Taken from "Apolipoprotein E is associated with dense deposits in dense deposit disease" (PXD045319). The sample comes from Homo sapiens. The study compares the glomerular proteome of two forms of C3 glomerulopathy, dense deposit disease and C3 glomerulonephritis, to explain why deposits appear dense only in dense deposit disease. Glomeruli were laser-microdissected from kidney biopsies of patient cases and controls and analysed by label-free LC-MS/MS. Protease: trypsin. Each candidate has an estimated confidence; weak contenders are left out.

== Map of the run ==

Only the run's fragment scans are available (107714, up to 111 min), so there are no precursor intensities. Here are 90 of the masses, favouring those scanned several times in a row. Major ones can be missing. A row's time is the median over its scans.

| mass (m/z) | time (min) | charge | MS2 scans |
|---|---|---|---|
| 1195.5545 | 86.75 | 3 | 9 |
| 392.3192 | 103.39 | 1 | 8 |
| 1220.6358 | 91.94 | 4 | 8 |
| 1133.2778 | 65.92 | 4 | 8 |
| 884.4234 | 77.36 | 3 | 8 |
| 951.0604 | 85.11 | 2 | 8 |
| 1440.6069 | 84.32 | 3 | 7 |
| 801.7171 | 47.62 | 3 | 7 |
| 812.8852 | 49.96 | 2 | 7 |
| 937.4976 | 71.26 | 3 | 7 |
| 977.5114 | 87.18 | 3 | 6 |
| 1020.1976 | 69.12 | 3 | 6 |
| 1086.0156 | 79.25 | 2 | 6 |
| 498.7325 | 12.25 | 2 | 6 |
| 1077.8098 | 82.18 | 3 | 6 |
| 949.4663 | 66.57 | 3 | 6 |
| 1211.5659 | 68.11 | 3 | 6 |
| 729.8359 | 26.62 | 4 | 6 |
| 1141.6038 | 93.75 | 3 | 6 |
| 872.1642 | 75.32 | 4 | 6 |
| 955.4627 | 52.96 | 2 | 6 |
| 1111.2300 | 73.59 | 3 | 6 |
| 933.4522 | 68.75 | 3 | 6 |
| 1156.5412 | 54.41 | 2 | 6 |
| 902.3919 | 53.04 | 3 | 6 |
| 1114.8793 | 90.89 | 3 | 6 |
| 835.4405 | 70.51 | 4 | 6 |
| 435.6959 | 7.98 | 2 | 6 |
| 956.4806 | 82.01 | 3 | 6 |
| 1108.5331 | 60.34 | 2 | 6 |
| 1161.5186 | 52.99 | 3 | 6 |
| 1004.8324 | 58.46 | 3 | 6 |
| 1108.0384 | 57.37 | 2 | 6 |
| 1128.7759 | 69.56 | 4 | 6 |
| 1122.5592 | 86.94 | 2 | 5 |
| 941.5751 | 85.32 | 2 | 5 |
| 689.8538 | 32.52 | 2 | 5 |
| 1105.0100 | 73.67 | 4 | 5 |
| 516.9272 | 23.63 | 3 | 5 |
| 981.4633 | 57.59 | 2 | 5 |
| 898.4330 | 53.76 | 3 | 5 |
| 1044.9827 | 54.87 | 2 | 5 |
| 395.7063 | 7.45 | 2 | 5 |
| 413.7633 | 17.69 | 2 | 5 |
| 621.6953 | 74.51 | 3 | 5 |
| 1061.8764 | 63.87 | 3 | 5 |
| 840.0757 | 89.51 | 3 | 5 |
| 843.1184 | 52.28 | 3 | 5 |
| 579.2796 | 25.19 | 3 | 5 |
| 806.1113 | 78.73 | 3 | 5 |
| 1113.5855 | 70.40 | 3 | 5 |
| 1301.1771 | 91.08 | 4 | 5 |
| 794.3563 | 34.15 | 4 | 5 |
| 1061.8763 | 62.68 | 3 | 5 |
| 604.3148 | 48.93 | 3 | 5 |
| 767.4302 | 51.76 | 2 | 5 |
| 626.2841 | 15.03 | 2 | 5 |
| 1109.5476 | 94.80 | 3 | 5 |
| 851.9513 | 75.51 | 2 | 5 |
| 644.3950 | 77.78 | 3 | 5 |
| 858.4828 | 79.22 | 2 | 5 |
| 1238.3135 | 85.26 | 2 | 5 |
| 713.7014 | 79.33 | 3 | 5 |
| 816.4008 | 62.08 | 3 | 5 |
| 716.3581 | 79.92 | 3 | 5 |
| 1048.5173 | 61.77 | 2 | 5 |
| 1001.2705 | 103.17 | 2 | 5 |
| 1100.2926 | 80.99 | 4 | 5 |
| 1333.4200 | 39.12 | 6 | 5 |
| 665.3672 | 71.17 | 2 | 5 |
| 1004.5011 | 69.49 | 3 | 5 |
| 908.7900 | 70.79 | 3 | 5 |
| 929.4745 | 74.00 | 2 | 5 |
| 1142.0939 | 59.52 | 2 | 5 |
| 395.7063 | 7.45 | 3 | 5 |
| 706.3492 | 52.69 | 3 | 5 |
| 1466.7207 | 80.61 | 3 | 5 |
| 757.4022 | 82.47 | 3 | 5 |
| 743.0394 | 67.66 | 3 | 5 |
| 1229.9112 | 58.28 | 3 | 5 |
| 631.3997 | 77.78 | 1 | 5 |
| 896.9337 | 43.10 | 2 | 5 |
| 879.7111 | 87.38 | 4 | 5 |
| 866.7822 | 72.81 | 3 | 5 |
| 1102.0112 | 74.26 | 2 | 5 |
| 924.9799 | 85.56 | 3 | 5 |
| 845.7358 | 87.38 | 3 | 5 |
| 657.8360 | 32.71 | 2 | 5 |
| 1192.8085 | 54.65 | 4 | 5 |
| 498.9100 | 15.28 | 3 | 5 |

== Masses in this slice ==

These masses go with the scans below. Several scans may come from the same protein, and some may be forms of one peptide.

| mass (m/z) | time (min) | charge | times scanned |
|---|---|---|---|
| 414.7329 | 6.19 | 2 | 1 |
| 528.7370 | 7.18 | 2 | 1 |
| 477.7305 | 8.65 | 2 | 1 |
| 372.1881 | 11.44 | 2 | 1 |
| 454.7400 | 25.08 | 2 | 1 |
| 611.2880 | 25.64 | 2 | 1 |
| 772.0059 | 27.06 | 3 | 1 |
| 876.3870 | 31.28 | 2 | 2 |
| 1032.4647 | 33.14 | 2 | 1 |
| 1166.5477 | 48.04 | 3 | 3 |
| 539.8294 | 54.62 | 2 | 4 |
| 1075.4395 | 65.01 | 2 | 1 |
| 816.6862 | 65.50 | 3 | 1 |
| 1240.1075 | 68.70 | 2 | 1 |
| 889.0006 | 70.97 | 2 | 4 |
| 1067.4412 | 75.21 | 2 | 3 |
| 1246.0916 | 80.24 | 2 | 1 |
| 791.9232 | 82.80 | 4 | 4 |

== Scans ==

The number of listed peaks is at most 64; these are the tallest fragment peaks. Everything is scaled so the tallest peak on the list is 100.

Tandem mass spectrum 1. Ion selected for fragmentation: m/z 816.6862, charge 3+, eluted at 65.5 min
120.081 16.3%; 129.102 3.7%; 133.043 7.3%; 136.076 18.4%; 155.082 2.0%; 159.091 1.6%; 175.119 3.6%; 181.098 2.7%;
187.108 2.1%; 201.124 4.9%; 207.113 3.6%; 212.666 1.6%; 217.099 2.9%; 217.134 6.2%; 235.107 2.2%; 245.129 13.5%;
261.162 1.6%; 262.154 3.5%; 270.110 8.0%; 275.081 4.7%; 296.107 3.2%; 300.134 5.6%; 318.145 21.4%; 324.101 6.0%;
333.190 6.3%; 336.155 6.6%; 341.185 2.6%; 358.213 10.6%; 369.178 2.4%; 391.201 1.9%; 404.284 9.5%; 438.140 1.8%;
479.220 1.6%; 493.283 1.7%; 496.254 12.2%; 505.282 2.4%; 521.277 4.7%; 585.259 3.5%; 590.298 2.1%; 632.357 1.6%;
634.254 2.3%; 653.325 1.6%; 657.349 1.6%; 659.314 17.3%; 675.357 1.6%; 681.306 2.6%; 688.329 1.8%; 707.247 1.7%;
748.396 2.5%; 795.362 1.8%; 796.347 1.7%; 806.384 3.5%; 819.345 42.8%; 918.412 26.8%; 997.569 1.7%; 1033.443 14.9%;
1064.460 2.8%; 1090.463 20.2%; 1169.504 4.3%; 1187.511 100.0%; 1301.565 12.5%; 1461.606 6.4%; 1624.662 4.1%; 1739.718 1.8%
Ion assignments: 120.08 F immonium | 133.04 C(cam) immonium | 136.08 Y immonium | 155.08 int(PG) | 175.12 y1 | 207.11 a2 | 217.10 b2-H2O | 235.11 b2 | 245.13 y2-NH3 | 261.16 int(FL) | 262.15 y2 | 270.11 int(PGD) | 275.08 int(C(+57.02)N) | 296.11 int(YC(+57.02)-CO) | 318.15 b3-H2O | 324.10 int(YC(+57.02)) | 333.19 y3 | 336.16 b3 | 358.21 int(PFL) | 369.18 int(PGDV) | 479.22 y4-NH3 | 496.25 y4 | 521.28 int(PFLY) | 585.26 y10-H2O^2 | 659.31 y5 | 681.31 int(PFLYC(+57.02)) | 806.38 b7-H2O | 819.35 y6 | 918.41 y7 | 1033.44 y8 | 1090.46 y9 | 1169.50 y10-H2O | 1187.51 y10 | 1301.57 y11 | 1461.61 y12 | 1624.66 y13
Proposed sequence: FSTMPFLYC(+57.02)NPGDVC(+57.02)YYASR (0.99)

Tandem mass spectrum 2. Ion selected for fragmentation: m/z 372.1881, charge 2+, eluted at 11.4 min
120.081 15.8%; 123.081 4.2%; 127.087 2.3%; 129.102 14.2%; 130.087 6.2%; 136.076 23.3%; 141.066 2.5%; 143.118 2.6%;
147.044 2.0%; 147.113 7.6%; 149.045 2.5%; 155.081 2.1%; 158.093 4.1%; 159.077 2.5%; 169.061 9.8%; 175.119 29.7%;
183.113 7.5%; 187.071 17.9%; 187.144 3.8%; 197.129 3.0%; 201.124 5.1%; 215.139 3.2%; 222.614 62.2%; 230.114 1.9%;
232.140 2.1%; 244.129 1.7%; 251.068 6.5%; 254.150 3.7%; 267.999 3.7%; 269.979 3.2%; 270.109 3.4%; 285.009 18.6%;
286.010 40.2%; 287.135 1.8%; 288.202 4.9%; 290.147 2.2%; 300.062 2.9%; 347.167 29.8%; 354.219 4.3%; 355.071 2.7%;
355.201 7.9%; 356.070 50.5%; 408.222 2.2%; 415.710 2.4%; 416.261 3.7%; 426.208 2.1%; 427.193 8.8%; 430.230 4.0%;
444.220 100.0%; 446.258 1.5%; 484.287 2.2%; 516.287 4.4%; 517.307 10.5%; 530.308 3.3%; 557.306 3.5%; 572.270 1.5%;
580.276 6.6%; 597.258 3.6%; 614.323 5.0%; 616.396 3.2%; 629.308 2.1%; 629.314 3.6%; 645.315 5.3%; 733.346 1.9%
Ion assignments: 127.09 int(PG-CO) | 155.08 int(PG) | 158.09 y1-NH3 | 159.08 a2 | 169.06 b2-H2O | 175.12 y1 | 187.07 b2 | 222.61 y4^2 | 270.11 int(PGD) | 290.15 y2 | 347.17 y3 | 426.21 y4-H2O | 427.19 y4-NH3 | 444.22 y4 | 557.31 y5 | 614.32 y6
Proposed sequence: EGLPGDR (0.99)

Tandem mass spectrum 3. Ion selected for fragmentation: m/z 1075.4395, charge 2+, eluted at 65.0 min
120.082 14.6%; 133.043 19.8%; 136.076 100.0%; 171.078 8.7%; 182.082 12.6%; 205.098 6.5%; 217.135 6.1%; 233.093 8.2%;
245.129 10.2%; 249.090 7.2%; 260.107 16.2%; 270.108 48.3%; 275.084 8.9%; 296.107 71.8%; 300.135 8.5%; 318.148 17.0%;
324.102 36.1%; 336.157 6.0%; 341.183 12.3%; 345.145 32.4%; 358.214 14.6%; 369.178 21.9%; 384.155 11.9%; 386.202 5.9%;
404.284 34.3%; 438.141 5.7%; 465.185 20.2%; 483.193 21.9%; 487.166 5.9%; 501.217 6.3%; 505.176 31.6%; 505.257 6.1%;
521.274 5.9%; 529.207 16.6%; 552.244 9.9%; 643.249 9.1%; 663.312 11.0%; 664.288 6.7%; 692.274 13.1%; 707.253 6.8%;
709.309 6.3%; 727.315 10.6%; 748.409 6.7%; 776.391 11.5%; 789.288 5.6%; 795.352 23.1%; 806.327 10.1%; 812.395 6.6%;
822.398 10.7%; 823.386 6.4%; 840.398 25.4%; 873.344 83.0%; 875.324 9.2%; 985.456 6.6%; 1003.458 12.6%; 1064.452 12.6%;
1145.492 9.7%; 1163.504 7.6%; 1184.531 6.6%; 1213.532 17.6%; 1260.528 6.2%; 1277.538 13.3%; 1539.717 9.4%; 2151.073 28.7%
Ion assignments: 120.08 F immonium | 133.04 C(cam) immonium | 136.08 Y immonium | 182.08 y1 | 217.14 int(PF-CO) | 245.13 int(PF) | 249.09 int(TM(+15.99)) | 260.11 int(VC(+57.02)) | 270.11 int(PGD) | 275.08 int(C(+57.02)N) | 296.11 int(YC(+57.02)-CO) | 318.15 b3-H2O | 324.10 int(YC(+57.02)) | 336.16 b3 | 345.15 y2 | 358.21 int(PFL) | 369.18 int(PGDV) | 384.16 int(NPGD) | 465.19 b4-H2O | 483.19 b4 | 487.17 y3-H2O | 505.18 y3 | 529.21 int(PGDVC(+57.02)) | 663.31 b6-CH4SO | 692.27 int(PGDVC(+57.02)Y) | 709.31 b6-H2O | 727.32 b6 | 795.35 int(PFLYC(+57.02)N) | 822.40 b7-H2O | 840.40 b7 | 873.34 y7 | 985.46 b8-H2O | 1003.46 b8 | 1145.49 b9-H2O | 1163.50 b9 | 1213.53 b10-CH4SO | 1260.53 b10-NH3 | 1277.54 b10
Proposed sequence: FSTM(+15.99)PFLYC(+57.02)NPGDVC(+57.02)YY (0.99)

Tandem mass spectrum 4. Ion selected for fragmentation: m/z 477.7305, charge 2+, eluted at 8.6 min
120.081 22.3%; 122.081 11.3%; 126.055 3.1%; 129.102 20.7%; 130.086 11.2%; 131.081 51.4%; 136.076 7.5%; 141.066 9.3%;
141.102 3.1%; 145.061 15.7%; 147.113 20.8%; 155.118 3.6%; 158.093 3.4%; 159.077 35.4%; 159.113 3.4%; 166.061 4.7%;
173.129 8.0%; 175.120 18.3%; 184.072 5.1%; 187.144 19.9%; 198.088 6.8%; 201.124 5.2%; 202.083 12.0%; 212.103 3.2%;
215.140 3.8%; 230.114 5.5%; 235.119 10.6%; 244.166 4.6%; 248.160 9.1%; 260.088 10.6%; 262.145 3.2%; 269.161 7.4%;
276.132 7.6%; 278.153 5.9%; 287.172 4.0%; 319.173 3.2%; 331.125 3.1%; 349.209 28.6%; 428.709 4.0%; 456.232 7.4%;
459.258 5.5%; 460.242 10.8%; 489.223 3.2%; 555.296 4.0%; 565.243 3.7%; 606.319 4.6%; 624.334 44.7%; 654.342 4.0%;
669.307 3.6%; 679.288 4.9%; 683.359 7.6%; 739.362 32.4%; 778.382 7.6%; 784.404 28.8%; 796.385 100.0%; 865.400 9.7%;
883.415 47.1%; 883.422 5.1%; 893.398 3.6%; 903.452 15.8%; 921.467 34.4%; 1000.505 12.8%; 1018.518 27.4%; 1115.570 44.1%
Ion assignments: 120.08 F immonium | 129.10 y1-H2O | 130.09 y1-NH3 | 131.08 a2 | 141.07 b2-H2O | 145.06 int(SG) | 147.11 y1 | 159.08 b2 | 198.09 b3-H2O | 212.10 int(QT-H2O) | 230.11 int(QT) | 248.16 y2 | 260.09 int(SGD) | 276.13 int(FQ) | 331.13 b4 | 349.21 y3 | 459.26 y4-H2O | 460.24 y4-NH3 | 606.32 y5-H2O | 624.33 y5 | 739.36 y6 | 796.39 y7 | 865.40 y8-H2O | 883.42 y8
Proposed sequence: ASGDFQTTK (0.99)
Probable co-eluting peptide: GGSLPPHTQVHGSR (3+), giving 175.12 y1 | 202.08 b3 | 319.17 y3 | 456.23 y4 | 683.36 y6 | 784.40 y7 | 921.47 y8 | 1018.52 y9 | 1115.57 y10

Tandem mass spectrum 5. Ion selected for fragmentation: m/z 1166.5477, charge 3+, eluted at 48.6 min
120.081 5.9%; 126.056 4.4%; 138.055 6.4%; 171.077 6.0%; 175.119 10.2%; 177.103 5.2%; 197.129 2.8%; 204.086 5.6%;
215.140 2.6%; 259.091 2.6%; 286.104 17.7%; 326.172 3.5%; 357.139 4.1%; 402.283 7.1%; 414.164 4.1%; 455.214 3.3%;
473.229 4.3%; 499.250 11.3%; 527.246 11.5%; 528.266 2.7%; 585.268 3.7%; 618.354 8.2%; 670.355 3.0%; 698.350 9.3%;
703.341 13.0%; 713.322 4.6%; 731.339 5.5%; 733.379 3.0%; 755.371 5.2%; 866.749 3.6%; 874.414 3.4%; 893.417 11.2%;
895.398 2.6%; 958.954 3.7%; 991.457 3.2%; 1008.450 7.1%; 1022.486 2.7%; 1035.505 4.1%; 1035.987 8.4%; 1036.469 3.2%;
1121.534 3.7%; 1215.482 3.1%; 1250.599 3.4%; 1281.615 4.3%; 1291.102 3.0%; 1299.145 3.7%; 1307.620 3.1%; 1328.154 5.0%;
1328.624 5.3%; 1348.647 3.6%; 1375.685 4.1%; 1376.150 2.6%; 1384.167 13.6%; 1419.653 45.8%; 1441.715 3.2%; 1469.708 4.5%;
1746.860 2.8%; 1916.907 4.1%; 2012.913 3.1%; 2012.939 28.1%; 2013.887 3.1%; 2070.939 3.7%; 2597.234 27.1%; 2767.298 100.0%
Ion assignments: 120.08 F immonium | 171.08 int(P(+15.99)G) | 175.12 y1 | 177.10 a2 | 286.10 int(P(+15.99)GD) | 357.14 int(P(+15.99)GDA) | 402.28 y3 | 414.16 int(P(+15.99)GDAG) | 527.25 int(P(+15.99)GQID) | 585.27 int(P(+15.99)GPP(+15.99)GF) | 618.35 y5 | 703.34 a8 | 713.32 b8-H2O | 731.34 b8 | 733.38 y6 | 893.42 y7 | 1008.45 y8 | 1121.53 y9 | 1250.60 y24^2 | 1384.17 y27^2 | 1419.65 y12 | 2012.94 y19 | 2597.23 y25 | 2767.30 y27
Proposed sequence: GFP(+15.99)GDAGLP(+15.99)GPP(+15.99)GFLGPP(+15.99)GPAGTP(+15.99)GQIDC(+57.02)DTDVKR (0.30)

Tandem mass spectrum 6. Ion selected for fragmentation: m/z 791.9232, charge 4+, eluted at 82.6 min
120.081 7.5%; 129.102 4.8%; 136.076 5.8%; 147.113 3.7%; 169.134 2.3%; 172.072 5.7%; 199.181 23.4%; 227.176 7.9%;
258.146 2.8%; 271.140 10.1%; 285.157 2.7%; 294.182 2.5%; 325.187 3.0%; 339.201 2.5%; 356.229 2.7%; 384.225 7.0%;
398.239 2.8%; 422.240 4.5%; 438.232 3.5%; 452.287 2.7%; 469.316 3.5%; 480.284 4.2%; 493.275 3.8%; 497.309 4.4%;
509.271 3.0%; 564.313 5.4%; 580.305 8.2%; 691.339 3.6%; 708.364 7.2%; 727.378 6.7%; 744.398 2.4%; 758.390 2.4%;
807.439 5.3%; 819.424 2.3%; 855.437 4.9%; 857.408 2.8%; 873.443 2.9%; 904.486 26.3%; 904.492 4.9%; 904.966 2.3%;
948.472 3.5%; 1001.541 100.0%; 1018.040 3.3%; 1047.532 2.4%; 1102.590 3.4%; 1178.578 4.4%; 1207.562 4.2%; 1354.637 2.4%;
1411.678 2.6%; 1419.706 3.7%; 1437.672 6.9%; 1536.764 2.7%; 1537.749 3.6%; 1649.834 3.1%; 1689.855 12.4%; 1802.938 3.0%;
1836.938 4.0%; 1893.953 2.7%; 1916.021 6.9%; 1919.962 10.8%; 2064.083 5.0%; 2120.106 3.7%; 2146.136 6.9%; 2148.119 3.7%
Ion assignments: 120.08 F immonium | 129.10 y1-H2O | 136.08 Y immonium | 147.11 y1 | 172.07 int(GN) | 199.18 a2 | 227.18 b2 | 258.15 y2-NH3 | 271.14 int(GNV) | 285.16 int(LGN) | 294.18 int(PPV) | 325.19 int(PVQ) | 384.23 int(LGNV) | 398.24 b4 | 422.24 int(PPVQ) | 438.23 y3 | 469.32 a5 | 480.28 b5-NH3 | 493.28 int(PPVQA) | 497.31 b5 | 509.27 y4 | 564.31 int(PPVQAA) | 580.31 y5 | 691.34 y6-NH3 | 708.36 y6 | 807.44 y7 | 904.49 y8 | 1001.54 y9 | 1102.59 y10 | 1916.02 b17 | 2146.14 b19-H2O
Proposed sequence: LLGNVLVC(+57.02)VLAHHFGK(+27.99)EFTPPVQAAYQK (0.80)

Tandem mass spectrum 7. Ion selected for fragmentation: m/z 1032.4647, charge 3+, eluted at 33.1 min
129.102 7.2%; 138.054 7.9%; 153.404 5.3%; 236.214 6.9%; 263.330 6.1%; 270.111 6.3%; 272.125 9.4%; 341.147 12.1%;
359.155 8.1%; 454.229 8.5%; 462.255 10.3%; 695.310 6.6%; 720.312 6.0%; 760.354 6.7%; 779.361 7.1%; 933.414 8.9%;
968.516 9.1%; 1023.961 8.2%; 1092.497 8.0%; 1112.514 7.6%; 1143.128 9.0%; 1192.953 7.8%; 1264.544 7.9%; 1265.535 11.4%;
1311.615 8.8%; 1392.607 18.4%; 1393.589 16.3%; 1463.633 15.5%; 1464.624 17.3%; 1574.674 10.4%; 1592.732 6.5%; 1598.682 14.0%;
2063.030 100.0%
Ion assignments: no assignments
Proposed sequence: unassigned

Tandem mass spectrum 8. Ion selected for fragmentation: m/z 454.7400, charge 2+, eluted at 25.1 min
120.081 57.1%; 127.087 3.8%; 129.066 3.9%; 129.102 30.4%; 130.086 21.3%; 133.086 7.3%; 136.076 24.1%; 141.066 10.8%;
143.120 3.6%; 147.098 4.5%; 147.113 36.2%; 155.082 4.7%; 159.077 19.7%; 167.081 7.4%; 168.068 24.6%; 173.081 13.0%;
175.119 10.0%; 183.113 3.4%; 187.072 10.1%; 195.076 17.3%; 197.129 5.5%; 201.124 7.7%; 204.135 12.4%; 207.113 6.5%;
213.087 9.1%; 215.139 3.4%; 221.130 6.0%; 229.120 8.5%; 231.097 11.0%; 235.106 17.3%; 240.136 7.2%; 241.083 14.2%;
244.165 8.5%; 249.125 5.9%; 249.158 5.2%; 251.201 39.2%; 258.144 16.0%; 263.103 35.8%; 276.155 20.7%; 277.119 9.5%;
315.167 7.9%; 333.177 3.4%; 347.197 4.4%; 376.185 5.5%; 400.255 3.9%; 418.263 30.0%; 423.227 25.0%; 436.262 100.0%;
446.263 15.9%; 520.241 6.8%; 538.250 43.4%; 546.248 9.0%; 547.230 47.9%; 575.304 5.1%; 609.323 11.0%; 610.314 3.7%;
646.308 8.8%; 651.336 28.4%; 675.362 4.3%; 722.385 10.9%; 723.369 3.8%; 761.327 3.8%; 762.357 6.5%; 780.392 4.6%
Ion assignments: 120.08 F immonium | 129.10 y1-H2O | 130.09 y1-NH3 | 147.11 y1 | 240.14 b2-H2O | 258.14 b2 | 423.23 y3 | 520.24 y4-H2O | 538.25 y4 | 651.34 y5
Proposed sequence: KELN(+0.98)EFK (0.85) or ADLYLEGK (0.10)
The evidence is split between these peptides.

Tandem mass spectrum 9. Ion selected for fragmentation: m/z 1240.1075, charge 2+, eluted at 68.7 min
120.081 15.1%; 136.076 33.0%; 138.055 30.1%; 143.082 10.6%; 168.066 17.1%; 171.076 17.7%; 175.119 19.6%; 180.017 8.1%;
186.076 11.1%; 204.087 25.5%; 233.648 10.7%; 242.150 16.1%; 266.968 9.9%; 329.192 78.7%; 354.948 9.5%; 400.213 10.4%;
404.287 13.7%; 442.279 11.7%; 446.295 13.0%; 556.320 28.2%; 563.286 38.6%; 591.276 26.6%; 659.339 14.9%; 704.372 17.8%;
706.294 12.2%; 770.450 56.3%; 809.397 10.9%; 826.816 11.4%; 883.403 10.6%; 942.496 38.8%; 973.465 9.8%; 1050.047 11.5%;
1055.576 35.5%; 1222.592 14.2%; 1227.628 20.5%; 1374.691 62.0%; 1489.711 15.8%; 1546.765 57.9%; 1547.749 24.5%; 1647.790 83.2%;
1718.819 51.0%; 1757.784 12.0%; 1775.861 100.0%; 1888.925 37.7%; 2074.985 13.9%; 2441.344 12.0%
Ion assignments: 120.08 F immonium | 136.08 Y immonium | 175.12 y1 | 242.15 b3 | 329.19 y3 | 442.28 y4 | 556.32 y5 | 591.28 b6 | 704.37 b7 | 770.45 y7 | 942.50 y9 | 1055.58 y10 | 1227.63 y12 | 1374.69 y13 | 1489.71 y14 | 1546.77 y15 | 1647.79 y16 | 1718.82 y17 | 1775.86 y18 | 1888.93 y19 | 2074.99 y21
Proposed sequence: AGLYGEIGATGDFGDIGDTINLPGR (0.99)

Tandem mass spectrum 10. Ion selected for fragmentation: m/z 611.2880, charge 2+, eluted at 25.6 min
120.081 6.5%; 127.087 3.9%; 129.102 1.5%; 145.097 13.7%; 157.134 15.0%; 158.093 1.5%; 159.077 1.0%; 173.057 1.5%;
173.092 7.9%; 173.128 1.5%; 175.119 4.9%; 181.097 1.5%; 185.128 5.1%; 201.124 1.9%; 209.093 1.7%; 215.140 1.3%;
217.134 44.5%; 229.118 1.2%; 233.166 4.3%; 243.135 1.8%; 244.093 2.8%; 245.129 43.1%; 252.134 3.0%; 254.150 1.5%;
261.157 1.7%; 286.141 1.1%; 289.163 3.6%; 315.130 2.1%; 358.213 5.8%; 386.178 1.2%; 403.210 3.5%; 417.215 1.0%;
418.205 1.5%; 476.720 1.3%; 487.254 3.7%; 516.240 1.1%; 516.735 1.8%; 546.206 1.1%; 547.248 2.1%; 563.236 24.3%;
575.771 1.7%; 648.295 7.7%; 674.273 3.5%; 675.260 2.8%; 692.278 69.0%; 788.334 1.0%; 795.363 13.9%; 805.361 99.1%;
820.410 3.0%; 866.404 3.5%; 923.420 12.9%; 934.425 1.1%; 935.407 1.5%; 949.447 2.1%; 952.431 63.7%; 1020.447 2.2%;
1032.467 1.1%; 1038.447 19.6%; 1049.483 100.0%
Ion assignments: 120.08 F immonium | 145.10 a2 | 158.09 y1-NH3 | 173.09 b2 | 175.12 y1 | 215.14 int(IE-CO) | 217.13 int(PF-CO) | 243.14 int(IE) | 245.13 int(PF) | 252.13 b3-H2O | 289.16 y3 | 358.21 int(PFI) | 386.18 y4-NH3 | 417.22 b4 | 476.72 y8^2 | 487.25 int(PFIE) | 516.24 y9-H2O^2 | 516.74 y9-NH3^2 | 546.21 y5-NH3 | 563.24 y5 | 575.77 y10^2 | 674.27 y6-H2O | 692.28 y6 | 788.33 y7-NH3 | 805.36 y7 | 934.43 y8-H2O | 935.41 y8-NH3 | 952.43 y8 | 1032.47 y9-NH3 | 1049.48 y9
Proposed sequence: ATPFIEC(+57.02)NGGR (0.99)

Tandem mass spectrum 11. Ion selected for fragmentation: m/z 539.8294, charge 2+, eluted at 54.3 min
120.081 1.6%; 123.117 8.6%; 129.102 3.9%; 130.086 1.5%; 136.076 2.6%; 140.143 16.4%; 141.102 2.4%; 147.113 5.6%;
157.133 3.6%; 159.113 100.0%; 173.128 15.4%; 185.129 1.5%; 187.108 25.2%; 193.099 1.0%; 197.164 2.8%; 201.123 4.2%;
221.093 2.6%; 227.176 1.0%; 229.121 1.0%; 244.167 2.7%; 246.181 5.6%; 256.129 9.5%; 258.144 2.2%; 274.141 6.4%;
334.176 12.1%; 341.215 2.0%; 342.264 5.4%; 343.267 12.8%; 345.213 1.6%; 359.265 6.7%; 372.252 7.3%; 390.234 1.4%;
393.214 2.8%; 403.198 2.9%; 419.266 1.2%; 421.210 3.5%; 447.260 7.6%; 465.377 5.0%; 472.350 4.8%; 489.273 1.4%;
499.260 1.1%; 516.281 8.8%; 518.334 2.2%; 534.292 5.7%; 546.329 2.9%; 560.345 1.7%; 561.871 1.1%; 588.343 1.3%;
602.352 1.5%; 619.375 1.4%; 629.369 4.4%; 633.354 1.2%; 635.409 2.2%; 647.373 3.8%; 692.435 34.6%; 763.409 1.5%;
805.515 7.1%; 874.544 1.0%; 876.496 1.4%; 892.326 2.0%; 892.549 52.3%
Ion assignments: 129.10 y1-H2O | 130.09 y1-NH3 | 136.08 Y immonium | 147.11 y1 | 159.11 a2 | 173.13 int(SI-CO) | 187.11 b2 | 193.10 int(GY-CO) | 201.12 int(SI) | 221.09 int(GY) | 227.18 int(LL) | 246.18 y2 | 256.13 b3-H2O | 258.14 int(SIG) | 274.14 b3 | 334.18 int(IGY) | 359.27 y3 | 421.21 int(SIGY) | 447.26 int(IGYL) | 472.35 y4 | 635.41 y5 | 692.44 y6 | 805.52 y7 | 874.54 y8-H2O | 892.55 y8
Proposed sequence: SVSIGYLLVK (0.99)

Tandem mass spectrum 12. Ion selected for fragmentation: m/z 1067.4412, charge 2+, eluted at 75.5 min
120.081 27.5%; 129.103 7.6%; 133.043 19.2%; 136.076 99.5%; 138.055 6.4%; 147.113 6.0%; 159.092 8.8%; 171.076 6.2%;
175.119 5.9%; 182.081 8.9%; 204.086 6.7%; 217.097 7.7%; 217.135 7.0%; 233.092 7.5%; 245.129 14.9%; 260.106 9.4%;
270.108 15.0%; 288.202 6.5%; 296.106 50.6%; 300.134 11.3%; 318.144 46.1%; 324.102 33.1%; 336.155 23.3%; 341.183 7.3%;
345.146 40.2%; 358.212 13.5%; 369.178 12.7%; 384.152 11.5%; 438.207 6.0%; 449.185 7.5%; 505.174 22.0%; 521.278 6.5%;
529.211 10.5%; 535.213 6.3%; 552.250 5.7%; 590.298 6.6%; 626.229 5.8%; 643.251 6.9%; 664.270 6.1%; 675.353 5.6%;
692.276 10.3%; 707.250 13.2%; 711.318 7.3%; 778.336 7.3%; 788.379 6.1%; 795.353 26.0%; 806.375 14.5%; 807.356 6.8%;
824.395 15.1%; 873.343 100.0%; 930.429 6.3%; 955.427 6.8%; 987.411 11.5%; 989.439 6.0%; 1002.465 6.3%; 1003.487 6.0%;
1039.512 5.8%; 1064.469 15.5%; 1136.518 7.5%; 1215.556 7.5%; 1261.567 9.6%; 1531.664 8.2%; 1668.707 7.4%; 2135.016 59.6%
Against scan 3, the neutral mass is about 16.00 Da lighter. The peaks in common include that scan's b3, y1, y2, y3 and y7. Shifted by that mass: that scan's b6 to 711.32, b7 to 824.40.
Ion assignments: 120.08 F immonium | 133.04 C(cam) immonium | 136.08 Y immonium | 182.08 y1 | 217.10 b2-H2O | 217.14 int(PF-CO) | 245.13 int(PF) | 260.11 int(VC(+57.02)) | 270.11 int(PGD) | 296.11 int(YC(+57.02)-CO) | 318.14 b3-H2O | 324.10 int(YC(+57.02)) | 336.16 b3 | 345.15 y2 | 358.21 int(PFL) | 369.18 int(PGDV) | 384.15 int(NPGD) | 449.19 b4-H2O | 505.17 y3 | 521.28 int(PFLY) | 529.21 int(PGDVC(+57.02)) | 711.32 b6 | 795.35 int(PFLYC(+57.02)N) | 824.40 b7 | 873.34 y7
Proposed sequence: FSTMPFLYC(+57.02)NPGDVC(+57.02)YY (0.90)

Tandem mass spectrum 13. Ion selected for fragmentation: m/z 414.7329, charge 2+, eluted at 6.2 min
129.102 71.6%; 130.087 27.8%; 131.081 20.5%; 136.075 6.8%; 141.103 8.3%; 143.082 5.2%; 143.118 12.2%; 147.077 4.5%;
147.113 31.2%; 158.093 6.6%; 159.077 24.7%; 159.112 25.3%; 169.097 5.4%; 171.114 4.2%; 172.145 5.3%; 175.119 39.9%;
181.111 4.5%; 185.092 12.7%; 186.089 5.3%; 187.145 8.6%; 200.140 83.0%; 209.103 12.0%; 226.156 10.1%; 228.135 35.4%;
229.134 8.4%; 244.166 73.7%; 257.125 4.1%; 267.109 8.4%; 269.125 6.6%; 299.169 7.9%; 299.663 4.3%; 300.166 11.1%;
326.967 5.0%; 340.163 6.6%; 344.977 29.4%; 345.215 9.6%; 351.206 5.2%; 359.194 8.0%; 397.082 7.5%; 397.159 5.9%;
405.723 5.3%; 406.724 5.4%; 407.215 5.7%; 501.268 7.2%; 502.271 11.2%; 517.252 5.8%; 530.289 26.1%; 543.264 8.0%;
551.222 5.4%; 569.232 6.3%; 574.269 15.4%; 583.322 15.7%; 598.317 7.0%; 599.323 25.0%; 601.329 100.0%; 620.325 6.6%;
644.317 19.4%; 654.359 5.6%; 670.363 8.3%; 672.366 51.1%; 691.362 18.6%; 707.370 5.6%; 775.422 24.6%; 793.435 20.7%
Ion assignments: 129.10 a1 | 130.09 y1-NH3 | 143.08 int(AA) | 147.11 y1 | 186.09 int(AGG) | 200.14 a2 | 226.16 y2-H2O | 228.14 b2 | 244.17 y2 | 257.13 int(AAGG) | 299.17 b3 | 345.22 y3 | 405.72 prec-H2O^2 | 530.29 y6 | 583.32 y7-H2O | 601.33 y7 | 654.36 y8-H2O | 672.37 y8
Proposed sequence: K(+27.99)AAGGATPK (0.90)

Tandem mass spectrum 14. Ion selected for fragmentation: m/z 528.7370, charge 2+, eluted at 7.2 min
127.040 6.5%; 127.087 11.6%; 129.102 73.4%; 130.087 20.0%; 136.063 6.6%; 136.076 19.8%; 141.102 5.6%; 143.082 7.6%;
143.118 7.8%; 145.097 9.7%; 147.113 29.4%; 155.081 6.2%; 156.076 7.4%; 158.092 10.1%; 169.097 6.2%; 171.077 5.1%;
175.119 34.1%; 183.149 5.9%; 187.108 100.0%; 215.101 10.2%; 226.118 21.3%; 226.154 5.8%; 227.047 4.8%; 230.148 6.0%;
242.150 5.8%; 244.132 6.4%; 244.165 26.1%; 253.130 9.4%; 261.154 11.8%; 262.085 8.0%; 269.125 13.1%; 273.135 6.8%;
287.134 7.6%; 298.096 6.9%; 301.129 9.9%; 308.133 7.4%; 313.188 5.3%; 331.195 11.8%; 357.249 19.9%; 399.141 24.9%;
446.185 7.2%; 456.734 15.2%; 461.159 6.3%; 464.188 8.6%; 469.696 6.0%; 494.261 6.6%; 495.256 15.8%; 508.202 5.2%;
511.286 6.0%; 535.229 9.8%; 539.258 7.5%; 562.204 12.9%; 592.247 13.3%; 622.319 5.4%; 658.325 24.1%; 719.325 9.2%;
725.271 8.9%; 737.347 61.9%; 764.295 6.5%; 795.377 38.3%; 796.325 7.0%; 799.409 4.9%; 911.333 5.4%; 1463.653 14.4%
Ion assignments: 129.10 y1-H2O | 130.09 y1-NH3 | 136.08 Y immonium | 147.11 y1 | 244.13 y2-NH3 | 261.15 y2 | 262.09 b2 | 399.14 b3 | 461.16 int(C(+57.02)HY) | 469.70 y7-NH3^2 | 495.26 y4 | 535.23 int(HYYA) | 562.20 b4 | 658.33 y5 | 725.27 b5 | 795.38 y6
Proposed sequence: TC(+57.02)HYYANK (0.90)

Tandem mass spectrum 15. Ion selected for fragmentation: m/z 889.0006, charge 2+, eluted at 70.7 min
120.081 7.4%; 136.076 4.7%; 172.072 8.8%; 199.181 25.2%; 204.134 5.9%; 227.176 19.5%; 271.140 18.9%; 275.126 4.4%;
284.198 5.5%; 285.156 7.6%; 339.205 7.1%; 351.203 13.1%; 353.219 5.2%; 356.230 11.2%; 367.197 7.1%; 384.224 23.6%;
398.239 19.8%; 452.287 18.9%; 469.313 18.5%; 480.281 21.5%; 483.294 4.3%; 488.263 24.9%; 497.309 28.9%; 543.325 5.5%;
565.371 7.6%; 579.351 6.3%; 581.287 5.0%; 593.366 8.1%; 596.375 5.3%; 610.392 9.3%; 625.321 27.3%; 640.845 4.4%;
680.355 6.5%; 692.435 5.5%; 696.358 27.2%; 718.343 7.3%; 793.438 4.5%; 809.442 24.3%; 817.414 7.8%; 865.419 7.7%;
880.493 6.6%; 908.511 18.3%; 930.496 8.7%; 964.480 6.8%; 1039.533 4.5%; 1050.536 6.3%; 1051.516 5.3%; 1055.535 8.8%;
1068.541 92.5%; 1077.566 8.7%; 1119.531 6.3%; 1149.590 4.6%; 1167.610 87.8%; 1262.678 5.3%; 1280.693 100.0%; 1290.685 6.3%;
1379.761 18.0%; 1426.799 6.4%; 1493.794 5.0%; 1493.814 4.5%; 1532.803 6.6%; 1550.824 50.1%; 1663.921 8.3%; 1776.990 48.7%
Ion assignments: 120.08 F immonium | 172.07 int(GN) | 199.18 a2 | 204.13 y2 | 227.18 b2 | 271.14 int(GNV) | 275.13 int(HH) | 284.20 b3 | 285.16 int(LGN) | 351.20 y3 | 384.22 int(LGNV) | 398.24 b4 | 469.31 a5 | 480.28 b5-NH3 | 488.26 y4 | 497.31 b5 | 593.37 b6-NH3 | 610.39 b6 | 625.32 y5 | 640.85 y11^2 | 692.44 b7-NH3 | 696.36 y6 | 809.44 y7 | 880.49 prec-NH3^2 | 908.51 y8 | 1051.52 y9-NH3 | 1068.54 y9 | 1167.61 y10 | 1280.69 y11 | 1379.76 y12 | 1426.80 b13 | 1493.81 y13 | 1550.82 y14 | 1663.92 y15 | 1776.99 prec
Proposed sequence: LLGNVLVC(+57.02)VLAHHFGK (0.99)

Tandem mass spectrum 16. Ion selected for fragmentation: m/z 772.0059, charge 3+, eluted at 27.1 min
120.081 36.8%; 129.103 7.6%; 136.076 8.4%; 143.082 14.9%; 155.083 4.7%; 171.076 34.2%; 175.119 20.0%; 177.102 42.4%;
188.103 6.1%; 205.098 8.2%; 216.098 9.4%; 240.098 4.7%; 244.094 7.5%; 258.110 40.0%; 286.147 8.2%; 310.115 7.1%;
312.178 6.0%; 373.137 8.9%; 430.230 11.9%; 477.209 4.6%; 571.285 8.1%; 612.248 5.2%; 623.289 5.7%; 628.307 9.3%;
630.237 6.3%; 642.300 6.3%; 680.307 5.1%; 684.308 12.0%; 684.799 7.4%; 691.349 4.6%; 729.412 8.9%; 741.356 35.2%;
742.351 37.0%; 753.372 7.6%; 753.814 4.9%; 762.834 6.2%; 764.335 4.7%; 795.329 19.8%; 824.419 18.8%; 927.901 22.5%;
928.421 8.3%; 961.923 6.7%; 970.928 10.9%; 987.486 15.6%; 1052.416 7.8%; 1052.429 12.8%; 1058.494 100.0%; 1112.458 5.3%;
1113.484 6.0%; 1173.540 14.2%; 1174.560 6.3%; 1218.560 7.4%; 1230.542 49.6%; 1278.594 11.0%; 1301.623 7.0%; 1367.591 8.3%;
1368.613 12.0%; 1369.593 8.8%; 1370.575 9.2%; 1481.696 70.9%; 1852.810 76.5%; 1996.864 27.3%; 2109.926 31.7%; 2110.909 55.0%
Ion assignments: 120.08 F immonium | 143.08 int(P(+15.99)G-CO) | 155.08 int(GP) | 171.08 int(P(+15.99)G) | 175.12 y1 | 177.10 a2 | 205.10 b2 | 240.10 int(P(+15.99)GS-H2O) | 258.11 int(P(+15.99)GS) | 286.15 y5^2 | 310.12 int(HGD) | 373.14 int(P(+15.99)GSD) | 571.29 y5 | 628.31 y6 | 684.31 y13^2 | 741.36 y7 | 928.42 y9-NH3 | 961.92 y19-NH3^2 | 1058.49 y10 | 1230.54 y12 | 1367.59 y13 | 1852.81 y18 | 1996.86 y20 | 2109.93 y21
Proposed sequence: GFP(+15.99)GSP(+15.99)GSDIHGDP(+15.99)GFP(+15.99)GPP(+15.99)GER (0.70) or GFP(+15.99)GSP(+15.99)GSDIHGDP(+15.99)GFP(+15.99)GP(+15.99)PGER (0.05)
Positional isomers that this scan does not fully resolve.

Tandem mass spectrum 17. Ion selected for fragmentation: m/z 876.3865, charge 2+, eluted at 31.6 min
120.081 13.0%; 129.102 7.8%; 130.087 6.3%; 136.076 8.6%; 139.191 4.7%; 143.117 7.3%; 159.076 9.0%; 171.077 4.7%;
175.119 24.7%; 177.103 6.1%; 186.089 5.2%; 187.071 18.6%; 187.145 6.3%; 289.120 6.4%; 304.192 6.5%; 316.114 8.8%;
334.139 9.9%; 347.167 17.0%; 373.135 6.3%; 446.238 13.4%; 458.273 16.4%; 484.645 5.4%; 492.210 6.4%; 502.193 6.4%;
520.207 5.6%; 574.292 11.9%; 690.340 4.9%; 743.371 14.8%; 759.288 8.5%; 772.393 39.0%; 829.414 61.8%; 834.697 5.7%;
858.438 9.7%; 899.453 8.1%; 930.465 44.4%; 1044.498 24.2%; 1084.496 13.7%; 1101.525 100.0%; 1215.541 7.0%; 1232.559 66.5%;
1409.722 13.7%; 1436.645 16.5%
Ion assignments: 120.08 F immonium | 159.08 a2 | 175.12 y1 | 187.07 b2 | 316.11 b3 | 334.14 int(Q(+0.98)GF) | 347.17 y3 | 373.14 b4 | 446.24 y4 | 492.21 a5 | 502.19 b5-H2O | 520.21 b5 | 574.29 y6 | 772.39 y8 | 829.41 y9 | 930.47 y10 | 1044.50 y11 | 1084.50 y12-NH3 | 1101.53 y12 | 1215.54 y13-NH3 | 1232.56 y13 | 1436.65 y15
Proposed sequence: GEQ(+0.98)GFMGNTGPTGAVGDR (0.99)

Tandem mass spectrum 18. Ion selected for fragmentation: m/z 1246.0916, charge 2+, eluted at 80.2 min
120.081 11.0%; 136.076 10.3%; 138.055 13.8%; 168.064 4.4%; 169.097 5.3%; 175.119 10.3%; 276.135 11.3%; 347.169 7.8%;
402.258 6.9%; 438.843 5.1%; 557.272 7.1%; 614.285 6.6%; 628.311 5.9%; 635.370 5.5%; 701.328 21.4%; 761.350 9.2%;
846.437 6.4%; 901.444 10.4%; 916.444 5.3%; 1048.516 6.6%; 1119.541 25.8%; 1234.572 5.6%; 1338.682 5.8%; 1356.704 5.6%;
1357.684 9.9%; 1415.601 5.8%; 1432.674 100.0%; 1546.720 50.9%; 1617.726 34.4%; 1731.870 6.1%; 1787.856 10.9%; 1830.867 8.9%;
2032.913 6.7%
Ion assignments: 120.08 F immonium | 136.08 Y immonium | 175.12 y1 | 276.14 b3 | 347.17 b4 | 557.27 b6-H2O | 701.33 y5 | 761.35 b8 | 901.44 y7 | 1048.52 y8 | 1119.54 y9 | 1234.57 y10 | 1432.67 y12 | 1546.72 y13 | 1617.73 y14 | 1787.86 y16
Proposed sequence: AGFALDEGIANPTDAFTVFYSER (0.99)

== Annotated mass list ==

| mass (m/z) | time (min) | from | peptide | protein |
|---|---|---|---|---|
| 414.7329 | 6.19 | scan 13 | K(+27.99)AAGGATPK | H1-2 |
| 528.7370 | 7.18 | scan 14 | TC(+57.02)HYYANK | COL4A2 |
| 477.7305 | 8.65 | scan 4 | ASGDFQTTK | ITGAV |
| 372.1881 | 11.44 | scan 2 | EGLPGDR | COL4A2 |
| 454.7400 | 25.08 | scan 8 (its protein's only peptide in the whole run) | KELN(+0.98)EFK | PHACTR4 (or a close relative) (rests on one peptide) |
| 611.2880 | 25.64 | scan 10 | ATPFIEC(+57.02)NGGR | COL4A2 |
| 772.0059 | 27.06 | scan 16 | GFP(+15.99)GSP(+15.99)GSDIHGDP(+15.99)GFP(+15.99)GPP(+15.99)GER (uncertain) | COL4A2, if the peptide is right |
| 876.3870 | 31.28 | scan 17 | GEQ(+0.98)GFMGNTGPTGAVGDR | COL4A2 |
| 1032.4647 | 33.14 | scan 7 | unknown | - |
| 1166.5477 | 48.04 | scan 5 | GFP(+15.99)GDAGLP(+15.99)GPP(+15.99)GFLGPP(+15.99)GPAGTP(+15.99)GQIDC(+57.02)DTDVKR (only a guess) | COL4A2, if the peptide is right |
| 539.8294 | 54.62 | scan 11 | SVSIGYLLVK | COL4A2 |
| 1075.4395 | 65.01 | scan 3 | FSTM(+15.99)PFLYC(+57.02)NPGDVC(+57.02)YY | COL4A2 |
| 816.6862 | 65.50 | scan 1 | FSTMPFLYC(+57.02)NPGDVC(+57.02)YYASR | COL4A2 |
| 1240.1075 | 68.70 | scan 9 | AGLYGEIGATGDFGDIGDTINLPGR | COL4A2 |
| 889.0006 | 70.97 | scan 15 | LLGNVLVC(+57.02)VLAHHFGK | HBB (or a close relative) |
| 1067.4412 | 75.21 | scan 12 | FSTMPFLYC(+57.02)NPGDVC(+57.02)YY | COL4A2 |
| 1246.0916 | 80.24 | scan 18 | AGFALDEGIANPTDAFTVFYSER | ACY1 |
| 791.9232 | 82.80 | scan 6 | LLGNVLVC(+57.02)VLAHHFGK(+27.99)EFTPPVQAAYQK (uncertain) | HBB (or a close relative), if the peptide is right |

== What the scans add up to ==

- Scans 1, 2, 3, 9, 10, 11, 12, 14 and 17: 8 peptides of Collagen alpha-2(IV) chain (COL4A2, P08572). These scans cover residues 862-868, 1078-1102, 1350-1367, 1485-1494, 1541-1560, 1652-1662 and 1664-1671 of its 1712 residues. Scans 5 and 16 may belong here too.